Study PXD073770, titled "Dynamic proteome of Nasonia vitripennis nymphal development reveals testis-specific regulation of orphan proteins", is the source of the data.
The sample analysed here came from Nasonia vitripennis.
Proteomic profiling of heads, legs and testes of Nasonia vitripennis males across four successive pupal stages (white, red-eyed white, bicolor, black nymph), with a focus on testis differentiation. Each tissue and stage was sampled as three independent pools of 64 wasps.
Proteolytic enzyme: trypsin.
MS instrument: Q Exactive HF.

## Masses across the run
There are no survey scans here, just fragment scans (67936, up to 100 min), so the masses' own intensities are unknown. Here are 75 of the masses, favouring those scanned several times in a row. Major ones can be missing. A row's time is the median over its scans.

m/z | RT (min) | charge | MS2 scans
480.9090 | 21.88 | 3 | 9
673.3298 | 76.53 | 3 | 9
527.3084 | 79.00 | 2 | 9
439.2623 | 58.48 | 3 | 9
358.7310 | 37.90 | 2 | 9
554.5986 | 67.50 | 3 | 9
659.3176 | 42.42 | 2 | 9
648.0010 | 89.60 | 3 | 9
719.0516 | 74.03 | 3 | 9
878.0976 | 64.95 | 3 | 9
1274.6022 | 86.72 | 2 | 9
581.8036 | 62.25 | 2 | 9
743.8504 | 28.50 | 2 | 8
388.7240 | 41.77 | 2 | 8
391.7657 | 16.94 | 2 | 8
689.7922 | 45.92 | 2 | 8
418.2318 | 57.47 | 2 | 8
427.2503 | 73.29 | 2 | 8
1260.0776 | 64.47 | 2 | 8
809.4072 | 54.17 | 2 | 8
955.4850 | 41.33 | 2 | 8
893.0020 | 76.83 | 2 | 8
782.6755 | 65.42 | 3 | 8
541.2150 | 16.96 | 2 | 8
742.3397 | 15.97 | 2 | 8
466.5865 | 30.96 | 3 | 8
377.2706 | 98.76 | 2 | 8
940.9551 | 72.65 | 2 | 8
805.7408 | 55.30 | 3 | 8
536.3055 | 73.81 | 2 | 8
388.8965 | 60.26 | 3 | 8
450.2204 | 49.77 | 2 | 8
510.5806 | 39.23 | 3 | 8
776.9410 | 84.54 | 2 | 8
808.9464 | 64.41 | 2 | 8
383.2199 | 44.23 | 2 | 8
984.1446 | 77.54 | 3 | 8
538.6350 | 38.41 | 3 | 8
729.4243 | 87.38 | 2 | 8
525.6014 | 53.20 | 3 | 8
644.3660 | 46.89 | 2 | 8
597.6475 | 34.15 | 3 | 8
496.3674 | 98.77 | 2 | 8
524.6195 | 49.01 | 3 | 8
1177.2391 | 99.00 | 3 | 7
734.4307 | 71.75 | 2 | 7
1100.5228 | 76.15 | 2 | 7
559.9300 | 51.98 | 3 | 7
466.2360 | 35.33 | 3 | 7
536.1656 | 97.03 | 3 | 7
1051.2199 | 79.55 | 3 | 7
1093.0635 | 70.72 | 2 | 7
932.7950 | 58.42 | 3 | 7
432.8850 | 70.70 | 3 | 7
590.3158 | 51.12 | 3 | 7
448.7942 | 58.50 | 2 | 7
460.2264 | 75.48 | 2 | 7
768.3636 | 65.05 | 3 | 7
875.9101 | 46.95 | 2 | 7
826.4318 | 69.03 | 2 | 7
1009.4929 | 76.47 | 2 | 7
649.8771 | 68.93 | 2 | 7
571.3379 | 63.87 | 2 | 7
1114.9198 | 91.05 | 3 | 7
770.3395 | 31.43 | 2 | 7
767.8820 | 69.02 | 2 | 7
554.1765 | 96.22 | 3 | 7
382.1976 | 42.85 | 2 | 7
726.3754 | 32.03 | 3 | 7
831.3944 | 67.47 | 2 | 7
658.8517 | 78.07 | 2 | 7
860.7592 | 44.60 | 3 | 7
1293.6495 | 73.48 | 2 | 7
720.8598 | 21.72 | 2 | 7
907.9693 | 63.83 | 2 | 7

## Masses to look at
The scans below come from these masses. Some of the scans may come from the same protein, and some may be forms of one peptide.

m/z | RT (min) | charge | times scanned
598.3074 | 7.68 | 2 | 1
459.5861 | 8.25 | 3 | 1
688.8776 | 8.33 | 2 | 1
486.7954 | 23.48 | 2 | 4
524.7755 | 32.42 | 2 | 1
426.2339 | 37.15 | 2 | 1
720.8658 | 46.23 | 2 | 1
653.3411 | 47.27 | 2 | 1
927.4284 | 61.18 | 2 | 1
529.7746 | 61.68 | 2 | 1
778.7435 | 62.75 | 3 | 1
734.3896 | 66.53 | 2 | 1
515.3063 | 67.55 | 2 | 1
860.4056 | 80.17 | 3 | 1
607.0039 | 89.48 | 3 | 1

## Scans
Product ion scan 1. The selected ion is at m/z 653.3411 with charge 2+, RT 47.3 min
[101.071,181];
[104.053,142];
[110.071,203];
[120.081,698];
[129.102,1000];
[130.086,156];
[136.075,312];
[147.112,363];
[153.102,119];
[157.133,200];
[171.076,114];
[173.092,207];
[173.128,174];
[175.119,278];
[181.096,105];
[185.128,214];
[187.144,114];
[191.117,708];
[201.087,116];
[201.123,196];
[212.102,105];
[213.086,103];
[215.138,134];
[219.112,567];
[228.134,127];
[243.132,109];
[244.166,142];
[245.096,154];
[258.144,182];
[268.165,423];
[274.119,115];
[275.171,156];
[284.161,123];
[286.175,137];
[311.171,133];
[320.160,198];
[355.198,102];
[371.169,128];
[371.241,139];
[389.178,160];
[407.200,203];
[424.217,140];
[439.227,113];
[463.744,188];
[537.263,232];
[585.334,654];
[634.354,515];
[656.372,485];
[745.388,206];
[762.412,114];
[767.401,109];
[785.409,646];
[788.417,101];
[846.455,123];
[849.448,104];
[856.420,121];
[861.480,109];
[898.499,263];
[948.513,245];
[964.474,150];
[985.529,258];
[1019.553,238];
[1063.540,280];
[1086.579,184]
Matched peaks: -
Best match: unknown

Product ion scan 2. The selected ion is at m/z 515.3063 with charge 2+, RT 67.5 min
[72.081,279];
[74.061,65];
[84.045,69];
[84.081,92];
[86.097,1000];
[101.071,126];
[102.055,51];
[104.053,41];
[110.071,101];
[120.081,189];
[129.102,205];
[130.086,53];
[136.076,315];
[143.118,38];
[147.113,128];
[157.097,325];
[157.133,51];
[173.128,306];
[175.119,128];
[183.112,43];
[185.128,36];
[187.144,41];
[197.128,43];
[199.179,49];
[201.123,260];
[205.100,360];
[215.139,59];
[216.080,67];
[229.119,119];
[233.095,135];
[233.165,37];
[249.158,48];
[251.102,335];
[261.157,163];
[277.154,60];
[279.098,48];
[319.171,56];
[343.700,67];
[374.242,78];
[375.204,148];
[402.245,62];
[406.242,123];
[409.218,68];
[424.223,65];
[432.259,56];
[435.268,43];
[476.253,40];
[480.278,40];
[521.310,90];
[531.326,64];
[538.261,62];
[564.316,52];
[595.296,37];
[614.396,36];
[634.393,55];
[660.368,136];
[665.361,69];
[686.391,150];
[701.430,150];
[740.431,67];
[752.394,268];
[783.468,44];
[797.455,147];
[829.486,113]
Matched peaks: 72.08 = imm(V), 84.05 = imm(Q-NH3), 86.10 = imm(L/I), 101.07 = imm(Q), 173.13 = a2, 183.11 = b2-H2O, 201.12 = b2, 402.25 = y3, 406.24 = y7-H2O^2, 614.40 = y5, 701.43 = y6, 829.49 = y7
Best match: SIQSVLNRL
Confidence: likely, 65%
Next best: n/a
From: Nuclear pore complex protein Nup154 (A0A7M7IVC2), if the peptide is right

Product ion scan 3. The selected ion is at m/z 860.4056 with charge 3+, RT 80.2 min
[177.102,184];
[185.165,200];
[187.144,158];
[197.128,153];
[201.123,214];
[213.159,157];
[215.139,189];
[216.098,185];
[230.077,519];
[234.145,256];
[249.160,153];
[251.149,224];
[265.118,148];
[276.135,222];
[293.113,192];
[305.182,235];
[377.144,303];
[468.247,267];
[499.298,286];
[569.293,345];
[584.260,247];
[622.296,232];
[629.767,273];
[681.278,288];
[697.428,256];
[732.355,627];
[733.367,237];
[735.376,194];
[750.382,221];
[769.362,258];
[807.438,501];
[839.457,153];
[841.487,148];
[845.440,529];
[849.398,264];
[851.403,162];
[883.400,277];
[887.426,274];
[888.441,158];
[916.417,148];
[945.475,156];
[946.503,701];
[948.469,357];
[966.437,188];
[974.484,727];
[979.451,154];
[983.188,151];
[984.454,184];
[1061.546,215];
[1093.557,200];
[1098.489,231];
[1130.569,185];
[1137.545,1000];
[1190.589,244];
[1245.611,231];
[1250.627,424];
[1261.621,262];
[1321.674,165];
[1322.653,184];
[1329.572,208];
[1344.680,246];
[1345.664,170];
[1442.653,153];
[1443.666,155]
Matched peaks: 216.10 = int. NT, 234.15 = y2, 251.15 = b2, 265.12 = int. YT, 293.11 = int. YE, 305.18 = y3, 468.25 = y4, 569.29 = y5, 622.30 = b5, 629.77 = b10^2, 732.36 = y6, 769.36 = b6, 845.44 = y7, 883.40 = b7, 966.44 = b8-H2O, 974.48 = y8, 979.45 = y16^2, 984.45 = b8, 1098.49 = b9, 1137.55 = y9, 1250.63 = y10, 1321.67 = y11, 1329.57 = b11, 1442.65 = b12, 1443.67 = b12 iso1
Best match: LHQNEFNTNC[Carbamidomethyl]ALYELYTYASK
Confidence: probable, 90%
Next best: n/a
From: Sema domain-containing protein (A0A7M7QRF8)
Looks chimeric with: AATTLAEIVTDTDLER (2+, m/z 859.95): 849.40 = y7, 948.47 = y8, 1061.55 = y9, 1190.59 = y10, 1261.62 = y11

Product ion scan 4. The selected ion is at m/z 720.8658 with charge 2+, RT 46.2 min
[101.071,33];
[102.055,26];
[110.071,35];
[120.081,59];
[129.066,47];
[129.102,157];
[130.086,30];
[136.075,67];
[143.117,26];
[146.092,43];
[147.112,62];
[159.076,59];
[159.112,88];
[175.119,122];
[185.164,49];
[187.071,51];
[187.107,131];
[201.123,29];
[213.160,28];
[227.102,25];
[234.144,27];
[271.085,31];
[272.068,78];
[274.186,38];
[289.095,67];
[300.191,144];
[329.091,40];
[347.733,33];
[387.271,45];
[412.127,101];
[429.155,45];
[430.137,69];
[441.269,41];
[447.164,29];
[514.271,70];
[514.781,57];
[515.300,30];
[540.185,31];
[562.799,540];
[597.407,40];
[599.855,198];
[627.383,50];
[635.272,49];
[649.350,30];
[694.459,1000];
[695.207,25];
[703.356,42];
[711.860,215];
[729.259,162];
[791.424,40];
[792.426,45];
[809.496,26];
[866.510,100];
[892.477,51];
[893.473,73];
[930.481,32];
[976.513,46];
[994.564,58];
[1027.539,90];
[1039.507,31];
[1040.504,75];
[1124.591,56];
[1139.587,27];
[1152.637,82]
Matched peaks: 101.07 = a1, 159.08 = int. GT, 175.12 = y1, 185.16 = int. LV-CO, 213.16 = int. LV, 271.09 = b2-H2O, 272.07 = b2-NH3, 274.19 = y2, 289.10 = b2, 329.09 = b3-NH3, 347.73 = y6^2, 387.27 = y3, 429.16 = b4-H2O, 430.14 = b4-NH3, 447.16 = b4, 597.41 = y5, 694.46 = y6, 711.86 = precursor-H2O^2, 729.26 = b7-H2O, 866.51 = y8, 994.56 = y9, 1152.64 = y11
Best match: QC[Carbamidomethyl]GTQGDPPLLVR
Confidence: confident, 99%
Next best: n/a
From: Nuclear pore complex protein Nup154 (A0A7M7IVC2)
Looks chimeric with: SVLVM[Oxidation]TAATSLNSK (2+, m/z 719.38): 147.11 = y1, 187.11 = b2, 234.14 = y2, 300.19 = b3, 649.35 = y6, 791.42 = y8, 892.48 = y9, 1039.51 = y10

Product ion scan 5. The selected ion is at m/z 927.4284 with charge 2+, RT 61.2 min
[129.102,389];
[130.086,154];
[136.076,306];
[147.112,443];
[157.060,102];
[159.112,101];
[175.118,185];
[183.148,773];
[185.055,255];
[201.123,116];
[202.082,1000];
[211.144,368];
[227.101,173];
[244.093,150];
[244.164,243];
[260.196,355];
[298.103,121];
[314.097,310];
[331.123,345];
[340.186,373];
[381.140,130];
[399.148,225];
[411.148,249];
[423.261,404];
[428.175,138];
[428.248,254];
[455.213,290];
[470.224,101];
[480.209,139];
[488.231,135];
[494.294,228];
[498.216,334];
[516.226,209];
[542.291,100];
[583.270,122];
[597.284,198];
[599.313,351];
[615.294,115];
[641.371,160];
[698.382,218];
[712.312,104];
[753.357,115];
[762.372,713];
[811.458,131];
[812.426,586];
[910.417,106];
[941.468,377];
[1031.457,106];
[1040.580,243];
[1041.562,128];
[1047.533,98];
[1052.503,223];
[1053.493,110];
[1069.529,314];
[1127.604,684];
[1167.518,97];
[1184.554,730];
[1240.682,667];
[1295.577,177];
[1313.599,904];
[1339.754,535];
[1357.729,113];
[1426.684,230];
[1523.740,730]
Matched peaks: 129.10 = y1-H2O, 130.09 = y1-NH3, 136.08 = imm(Y), 147.11 = y1, 183.15 = int. PI-CO, 185.06 = b2-NH3, 202.08 = b2, 211.14 = int. PI, 227.10 = int. EP, 244.09 = int. NE, 260.20 = y2, 314.10 = b3-NH3, 331.12 = b3, 340.19 = int. EPI, 411.15 = b4-NH3, 423.26 = y3, 428.18 = b4, 455.21 = int. PIED, 494.29 = y4, 583.27 = int. PIEDQ, 641.37 = y5, 712.31 = int. PIEDQE, 753.36 = y13-H2O^2, 762.37 = y13^2, 812.43 = y7, 941.47 = y8, 1052.50 = y9-NH3, 1069.53 = y9, 1167.52 = y10-NH3, 1184.55 = y10, 1295.58 = y11-H2O, 1313.60 = y11, 1426.68 = y12, 1523.74 = y13
Best match: SNEPIEDQEGNFAYLK
Confidence: confident, 99%
Next best: n/a
From: Nuclear pore complex protein Nup154 (A0A7M7IVC2)

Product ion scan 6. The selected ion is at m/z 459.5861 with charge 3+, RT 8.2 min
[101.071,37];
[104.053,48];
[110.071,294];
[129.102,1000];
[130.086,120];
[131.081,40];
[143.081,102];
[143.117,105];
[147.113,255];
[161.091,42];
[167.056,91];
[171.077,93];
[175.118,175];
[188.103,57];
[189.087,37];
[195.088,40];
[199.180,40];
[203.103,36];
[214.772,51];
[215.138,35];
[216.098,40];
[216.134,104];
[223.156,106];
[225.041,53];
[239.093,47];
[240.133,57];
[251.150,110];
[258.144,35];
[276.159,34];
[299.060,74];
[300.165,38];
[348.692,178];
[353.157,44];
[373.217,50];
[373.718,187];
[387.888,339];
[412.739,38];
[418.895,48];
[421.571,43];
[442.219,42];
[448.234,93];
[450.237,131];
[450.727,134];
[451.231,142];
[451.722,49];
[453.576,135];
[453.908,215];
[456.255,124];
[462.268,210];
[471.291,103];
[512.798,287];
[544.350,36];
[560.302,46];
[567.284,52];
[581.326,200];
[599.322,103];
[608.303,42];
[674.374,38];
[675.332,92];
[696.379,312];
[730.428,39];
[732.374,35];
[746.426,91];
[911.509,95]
Matched peaks: 110.07 = imm(H), 175.12 = y1, 188.10 = a2, 216.10 = b2, 300.17 = y5^2, 348.69 = y6^2, 353.16 = b3, 387.89 = y10^3, 412.74 = y7^2, 421.57 = y11^3, 448.23 = b4-H2O, 453.58 = precursor-H2O^3, 453.91 = precursor-NH3^3, 456.26 = y8^2, 462.27 = y4, 512.80 = y9^2, 581.33 = y10^2, 599.32 = y5, 696.38 = y6, 911.51 = y8
Best match: NTHISKPHSTVR
Confidence: confident, 99%
Next best: n/a
From: Nuclear pore complex protein Nup154 (A0A7M7IVC2)

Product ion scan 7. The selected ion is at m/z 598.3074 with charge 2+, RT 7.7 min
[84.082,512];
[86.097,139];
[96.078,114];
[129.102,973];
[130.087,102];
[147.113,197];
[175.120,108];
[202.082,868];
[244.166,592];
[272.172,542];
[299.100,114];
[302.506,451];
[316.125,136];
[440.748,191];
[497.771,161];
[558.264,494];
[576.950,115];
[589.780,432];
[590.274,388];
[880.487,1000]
Matched peaks: 84.08 = imm(K-NH3), 129.10 = y1-H2O, 130.09 = y1-NH3, 147.11 = y1, 202.08 = b2, 244.17 = y2, 299.10 = b3-NH3, 316.13 = b3, 440.75 = y8^2, 497.77 = y9^2, 880.49 = y8
Best match: SNNPNAPEKPK
Confidence: probable, 85%
Next best: n/a
From: Translation initiation factor IF-3 (A0A7M7QC78)

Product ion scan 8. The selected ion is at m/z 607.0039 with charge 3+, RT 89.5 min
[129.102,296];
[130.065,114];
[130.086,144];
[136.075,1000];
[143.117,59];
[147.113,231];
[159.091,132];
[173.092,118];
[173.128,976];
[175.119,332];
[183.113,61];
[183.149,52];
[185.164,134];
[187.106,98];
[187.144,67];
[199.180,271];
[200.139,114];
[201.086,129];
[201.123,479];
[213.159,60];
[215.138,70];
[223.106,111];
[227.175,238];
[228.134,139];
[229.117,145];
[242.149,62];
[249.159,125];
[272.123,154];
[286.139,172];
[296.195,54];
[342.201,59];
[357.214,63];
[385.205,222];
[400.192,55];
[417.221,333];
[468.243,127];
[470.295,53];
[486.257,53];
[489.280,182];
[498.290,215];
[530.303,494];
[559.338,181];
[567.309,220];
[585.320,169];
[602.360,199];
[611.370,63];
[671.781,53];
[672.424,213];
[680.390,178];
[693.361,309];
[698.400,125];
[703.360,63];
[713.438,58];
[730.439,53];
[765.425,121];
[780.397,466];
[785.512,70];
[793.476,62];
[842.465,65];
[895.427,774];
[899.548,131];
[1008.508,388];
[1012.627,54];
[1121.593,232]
Matched peaks: 136.08 = imm(Y), 173.13 = a2, 175.12 = y1, 183.11 = b2-H2O, 185.16 = int. VI-CO, 199.18 = int. II-CO, 200.14 = int. IN-CO, 201.12 = b2, 213.16 = int. VI, 227.18 = int. II, 228.13 = int. IN, 229.12 = int. LD, 272.12 = int. GDV, 286.14 = int. IGD, 296.20 = b3-H2O, 342.20 = int. LLD, 385.21 = int. IGDV, 400.19 = y3-NH3, 417.22 = y3, 468.24 = b5-H2O, 486.26 = b5, 530.30 = y4, 567.31 = b6-H2O, 585.32 = b6, 680.39 = b7-H2O, 693.36 = y5, 698.40 = b7, 780.40 = y6, 793.48 = b8-H2O, 895.43 = y7, 1008.51 = y8, 1121.59 = y9
Best match: SIIGDVILLDSYINQR
Confidence: confident, 99%
Next best: n/a
From: Zinc-hook domain-containing protein (A0A7M7G1L1)

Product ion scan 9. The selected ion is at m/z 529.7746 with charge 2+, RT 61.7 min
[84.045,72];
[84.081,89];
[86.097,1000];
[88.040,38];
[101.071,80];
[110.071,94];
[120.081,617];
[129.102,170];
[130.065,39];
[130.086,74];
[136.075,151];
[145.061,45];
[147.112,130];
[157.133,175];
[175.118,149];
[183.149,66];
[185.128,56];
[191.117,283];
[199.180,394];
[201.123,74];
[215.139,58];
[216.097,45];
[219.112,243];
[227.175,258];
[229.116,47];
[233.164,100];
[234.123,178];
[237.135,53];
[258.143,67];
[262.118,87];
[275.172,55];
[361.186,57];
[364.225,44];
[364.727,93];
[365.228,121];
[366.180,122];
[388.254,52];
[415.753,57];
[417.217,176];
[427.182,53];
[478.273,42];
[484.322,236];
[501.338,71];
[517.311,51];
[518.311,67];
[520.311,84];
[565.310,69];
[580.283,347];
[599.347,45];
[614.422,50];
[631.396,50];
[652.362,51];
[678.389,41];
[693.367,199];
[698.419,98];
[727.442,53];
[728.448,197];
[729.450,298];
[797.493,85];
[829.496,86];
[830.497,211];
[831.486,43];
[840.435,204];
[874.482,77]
Matched peaks: 84.05 = imm(Q-NH3), 86.10 = imm(L/I), 101.07 = imm(Q), 120.08 = imm(F), 136.08 = imm(Y), 175.12 = y1, 191.12 = a2, 219.11 = b2, 366.18 = b3, 417.22 = y4, 580.28 = y5, 693.37 = y6, 840.44 = y7
Best match: AFFLYGGQR
Confidence: confident, 99%
Next best: n/a
From: Nuclear pore complex protein Nup154 (A0A7M7IVC2)
Looks chimeric with: SGATQHTLLLSGVFR (3+, m/z 529.63): 145.06 = b2, 216.10 = b3, 478.27 = y4, 565.31 = y5, 678.39 = y6

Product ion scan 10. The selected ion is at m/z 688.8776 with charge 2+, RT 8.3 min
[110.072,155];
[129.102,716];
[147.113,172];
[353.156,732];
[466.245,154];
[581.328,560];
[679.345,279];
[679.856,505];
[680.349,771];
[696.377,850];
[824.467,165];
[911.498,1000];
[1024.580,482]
Same neutral mass as scan 6, at another charge and at about the same time. The peaks in common include that scan's b3, y6, y8 and y10^2.
Matched peaks: 110.07 = imm(H), 353.16 = b3, 466.25 = b4, 581.33 = y10^2, 679.35 = y6-NH3, 679.86 = precursor-H2O^2, 680.35 = precursor-NH3^2, 696.38 = y6, 824.47 = y7, 911.50 = y8, 1024.58 = y9
Best match: NTHISKPHSTVR
Confidence: probable, 90%
Next best: n/a
From: Nuclear pore complex protein Nup154 (A0A7M7IVC2)

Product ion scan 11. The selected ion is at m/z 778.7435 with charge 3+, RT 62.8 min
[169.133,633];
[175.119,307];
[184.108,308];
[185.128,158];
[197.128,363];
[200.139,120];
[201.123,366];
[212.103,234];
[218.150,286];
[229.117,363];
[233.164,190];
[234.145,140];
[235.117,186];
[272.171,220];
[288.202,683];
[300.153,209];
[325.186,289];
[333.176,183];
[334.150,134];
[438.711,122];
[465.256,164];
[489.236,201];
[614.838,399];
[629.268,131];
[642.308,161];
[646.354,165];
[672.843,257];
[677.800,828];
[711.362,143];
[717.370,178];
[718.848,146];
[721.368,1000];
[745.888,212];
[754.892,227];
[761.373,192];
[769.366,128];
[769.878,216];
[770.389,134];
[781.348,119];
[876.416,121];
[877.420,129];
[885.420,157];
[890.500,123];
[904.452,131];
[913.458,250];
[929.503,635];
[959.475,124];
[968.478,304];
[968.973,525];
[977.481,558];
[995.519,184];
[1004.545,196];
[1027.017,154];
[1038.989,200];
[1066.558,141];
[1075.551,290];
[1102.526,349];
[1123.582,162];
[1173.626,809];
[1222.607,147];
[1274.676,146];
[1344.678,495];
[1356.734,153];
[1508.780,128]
Matched peaks: 175.12 = y1, 185.13 = b2, 288.20 = y2, 300.15 = int. ADL, 325.19 = int. PVQ, 465.26 = y9^2, 642.31 = int. PVQSTE, 646.35 = y6, 717.37 = y20^3, 745.89 = y14-H2O^2, 754.89 = y14^2, 904.45 = y17-H2O^2, 913.46 = y17^2, 929.50 = y9, 968.48 = y18-H2O^2, 968.97 = y18-NH3^2, 977.48 = y18^2, 1027.02 = y19^2, 1075.55 = y20^2, 1173.63 = y11, 1274.68 = y12, 1508.78 = y14
Best match: IAPVQSTEPHTPFPSVTAADLR
Confidence: confident, 99%
Next best: n/a
From: Nuclear pore complex protein Nup154 (A0A7M7IVC2)

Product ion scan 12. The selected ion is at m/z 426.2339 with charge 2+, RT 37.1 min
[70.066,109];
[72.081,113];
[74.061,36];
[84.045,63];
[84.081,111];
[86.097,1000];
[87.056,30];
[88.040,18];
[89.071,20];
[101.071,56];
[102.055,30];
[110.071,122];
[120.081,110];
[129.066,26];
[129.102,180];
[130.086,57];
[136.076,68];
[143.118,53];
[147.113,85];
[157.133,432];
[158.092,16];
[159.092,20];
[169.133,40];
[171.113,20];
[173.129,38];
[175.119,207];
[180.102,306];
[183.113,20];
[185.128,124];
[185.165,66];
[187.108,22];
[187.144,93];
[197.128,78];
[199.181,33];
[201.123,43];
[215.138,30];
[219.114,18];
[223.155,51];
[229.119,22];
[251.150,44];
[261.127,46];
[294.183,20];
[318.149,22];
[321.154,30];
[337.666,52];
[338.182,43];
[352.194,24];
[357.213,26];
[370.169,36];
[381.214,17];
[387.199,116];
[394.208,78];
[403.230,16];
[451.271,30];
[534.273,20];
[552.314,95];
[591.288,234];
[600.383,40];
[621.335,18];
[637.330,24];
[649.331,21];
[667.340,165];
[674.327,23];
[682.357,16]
Matched peaks: 74.06 = imm(T), 86.10 = imm(L/I), 88.04 = imm(D), 136.08 = imm(Y), 157.13 = a2, 158.09 = y1-NH3, 175.12 = y1, 185.13 = b2, 187.14 = int. TI-CO, 197.13 = int. TI-H2O, 201.12 = int. LD-CO, 215.14 = int. TI, 229.12 = int. LD, 321.15 = y2-NH3, 338.18 = y2, 451.27 = y3, 552.31 = y4, 649.33 = y5-H2O, 667.34 = y5
Best match: ALDTIYR
Confidence: confident, 99%
Next best: n/a
From: Sema domain-containing protein (A0A7M7QRF8)

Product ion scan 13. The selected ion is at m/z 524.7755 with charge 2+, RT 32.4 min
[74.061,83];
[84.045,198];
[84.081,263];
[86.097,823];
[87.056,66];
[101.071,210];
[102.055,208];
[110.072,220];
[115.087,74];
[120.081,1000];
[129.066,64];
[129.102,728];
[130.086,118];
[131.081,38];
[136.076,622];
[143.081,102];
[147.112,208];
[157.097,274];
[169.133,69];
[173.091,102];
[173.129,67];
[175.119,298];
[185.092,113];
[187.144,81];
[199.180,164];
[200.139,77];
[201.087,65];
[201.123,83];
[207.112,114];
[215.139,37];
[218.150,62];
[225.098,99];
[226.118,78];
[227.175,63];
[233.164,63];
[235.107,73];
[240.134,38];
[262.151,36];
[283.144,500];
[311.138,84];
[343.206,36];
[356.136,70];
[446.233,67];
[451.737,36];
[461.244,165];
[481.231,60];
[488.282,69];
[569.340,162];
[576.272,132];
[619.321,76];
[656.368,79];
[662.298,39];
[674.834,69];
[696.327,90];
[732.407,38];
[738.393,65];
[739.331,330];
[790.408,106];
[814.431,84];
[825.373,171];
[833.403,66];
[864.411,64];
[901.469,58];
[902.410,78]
Matched peaks: 86.10 = imm(L/I), 120.08 = imm(F), 175.12 = y1, 207.11 = a2, 235.11 = b2, 262.15 = y2, 569.34 = y5, 656.37 = y6, 901.47 = y9
Best match: FSSASPPLSR
Confidence: confident, 99%
Next best: n/a
From: Sema domain-containing protein (A0A7M7QRF8)

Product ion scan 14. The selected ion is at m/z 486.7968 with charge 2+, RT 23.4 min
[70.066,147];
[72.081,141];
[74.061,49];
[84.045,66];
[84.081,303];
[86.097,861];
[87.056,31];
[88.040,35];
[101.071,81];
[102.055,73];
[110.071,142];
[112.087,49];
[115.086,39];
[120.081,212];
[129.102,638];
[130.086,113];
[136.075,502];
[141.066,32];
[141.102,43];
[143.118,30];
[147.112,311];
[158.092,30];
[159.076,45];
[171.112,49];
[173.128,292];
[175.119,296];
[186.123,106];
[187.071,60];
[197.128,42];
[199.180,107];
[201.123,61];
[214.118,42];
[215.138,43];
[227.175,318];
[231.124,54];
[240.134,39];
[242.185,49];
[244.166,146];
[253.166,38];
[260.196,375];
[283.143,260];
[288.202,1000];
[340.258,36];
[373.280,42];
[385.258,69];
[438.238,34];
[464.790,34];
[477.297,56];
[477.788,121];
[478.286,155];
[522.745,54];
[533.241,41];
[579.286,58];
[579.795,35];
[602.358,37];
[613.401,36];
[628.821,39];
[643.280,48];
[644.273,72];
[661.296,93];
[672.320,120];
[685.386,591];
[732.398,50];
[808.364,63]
Matched peaks: -
Best match: unidentified

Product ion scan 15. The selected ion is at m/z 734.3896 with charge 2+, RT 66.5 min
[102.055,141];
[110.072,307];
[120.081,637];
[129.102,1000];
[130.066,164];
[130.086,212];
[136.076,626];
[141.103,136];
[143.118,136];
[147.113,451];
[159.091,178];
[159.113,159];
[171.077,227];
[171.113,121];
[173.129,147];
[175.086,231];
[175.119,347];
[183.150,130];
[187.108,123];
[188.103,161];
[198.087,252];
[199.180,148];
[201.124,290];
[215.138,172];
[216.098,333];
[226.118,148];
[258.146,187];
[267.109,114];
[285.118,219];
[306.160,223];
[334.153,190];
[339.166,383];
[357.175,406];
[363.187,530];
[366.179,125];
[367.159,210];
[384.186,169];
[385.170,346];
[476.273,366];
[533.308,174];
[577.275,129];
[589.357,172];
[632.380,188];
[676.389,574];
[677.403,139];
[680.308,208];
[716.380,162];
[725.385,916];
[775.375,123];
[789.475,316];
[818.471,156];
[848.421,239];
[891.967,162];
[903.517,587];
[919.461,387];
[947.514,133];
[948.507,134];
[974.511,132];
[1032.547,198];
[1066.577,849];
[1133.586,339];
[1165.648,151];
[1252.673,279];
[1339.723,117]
Matched peaks: 102.06 = imm(E), 129.10 = y1-H2O, 130.09 = y1-NH3, 136.08 = imm(Y), 147.11 = y1, 159.11 = int. SV-CO, 173.13 = int. LS-CO, 187.11 = int. SV, 188.10 = a2, 198.09 = b2-H2O, 201.12 = int. LS, 216.10 = b2, 258.15 = y2-H2O, 285.12 = b3-H2O, 363.19 = y3, 384.19 = b4-H2O, 385.17 = b4-NH3, 476.27 = y4, 589.36 = y5, 676.39 = y6, 725.39 = precursor-H2O^2, 789.48 = y7, 903.52 = y8, 1066.58 = y9, 1165.65 = y10, 1252.67 = y11, 1339.72 = y12
Best match: QSSVYNLSILSEK
Confidence: confident, 99%
Next best: n/a
From: Sema domain-containing protein (A0A7M7QRF8)

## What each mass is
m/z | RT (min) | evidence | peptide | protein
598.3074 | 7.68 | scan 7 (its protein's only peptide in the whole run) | SNNPNAPEKPK | Translation initiation factor IF-3 (A0A7M7QC78) (rests on one peptide)
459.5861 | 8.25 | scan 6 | NTHISKPHSTVR | Nuclear pore complex protein Nup154 (A0A7M7IVC2)
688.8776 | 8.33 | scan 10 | NTHISKPHSTVR | Nuclear pore complex protein Nup154 (A0A7M7IVC2)
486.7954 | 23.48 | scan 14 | unknown | -
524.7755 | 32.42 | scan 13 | FSSASPPLSR | Sema domain-containing protein (A0A7M7QRF8)
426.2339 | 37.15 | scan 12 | ALDTIYR | Sema domain-containing protein (A0A7M7QRF8)
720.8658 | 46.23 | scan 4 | QC[Carbamidomethyl]GTQGDPPLLVR | Nuclear pore complex protein Nup154 (A0A7M7IVC2)
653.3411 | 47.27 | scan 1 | unknown | -
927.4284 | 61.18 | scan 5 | SNEPIEDQEGNFAYLK | Nuclear pore complex protein Nup154 (A0A7M7IVC2)
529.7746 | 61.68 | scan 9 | AFFLYGGQR | Nuclear pore complex protein Nup154 (A0A7M7IVC2)
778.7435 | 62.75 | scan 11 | IAPVQSTEPHTPFPSVTAADLR | Nuclear pore complex protein Nup154 (A0A7M7IVC2)
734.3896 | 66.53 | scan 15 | QSSVYNLSILSEK | Sema domain-containing protein (A0A7M7QRF8)
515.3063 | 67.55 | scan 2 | SIQSVLNRL (uncertain) | Nuclear pore complex protein Nup154 (A0A7M7IVC2), if the peptide is right
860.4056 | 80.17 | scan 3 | LHQNEFNTNC[Carbamidomethyl]ALYELYTYASK | Sema domain-containing protein (A0A7M7QRF8)
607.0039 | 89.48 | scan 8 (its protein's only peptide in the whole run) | SIIGDVILLDSYINQR | Zinc-hook domain-containing protein (A0A7M7G1L1) (rests on one peptide)

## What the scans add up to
- Scans 3, 12, 13 and 15: 4 peptides of Sema domain-containing protein (A0A7M7QRF8). These scans cover residues 1551-1557, 1620-1632, 1647-1656 and 1859-1879 of its 1916 residues.
- Scans 4, 5, 6, 9, 10 and 11: 5 peptides of Nuclear pore complex protein Nup154 (A0A7M7IVC2). These scans cover residues 457-469, 550-580, 679-690 and 889-904 of its 1298 residues. Scan 2 may belong here too.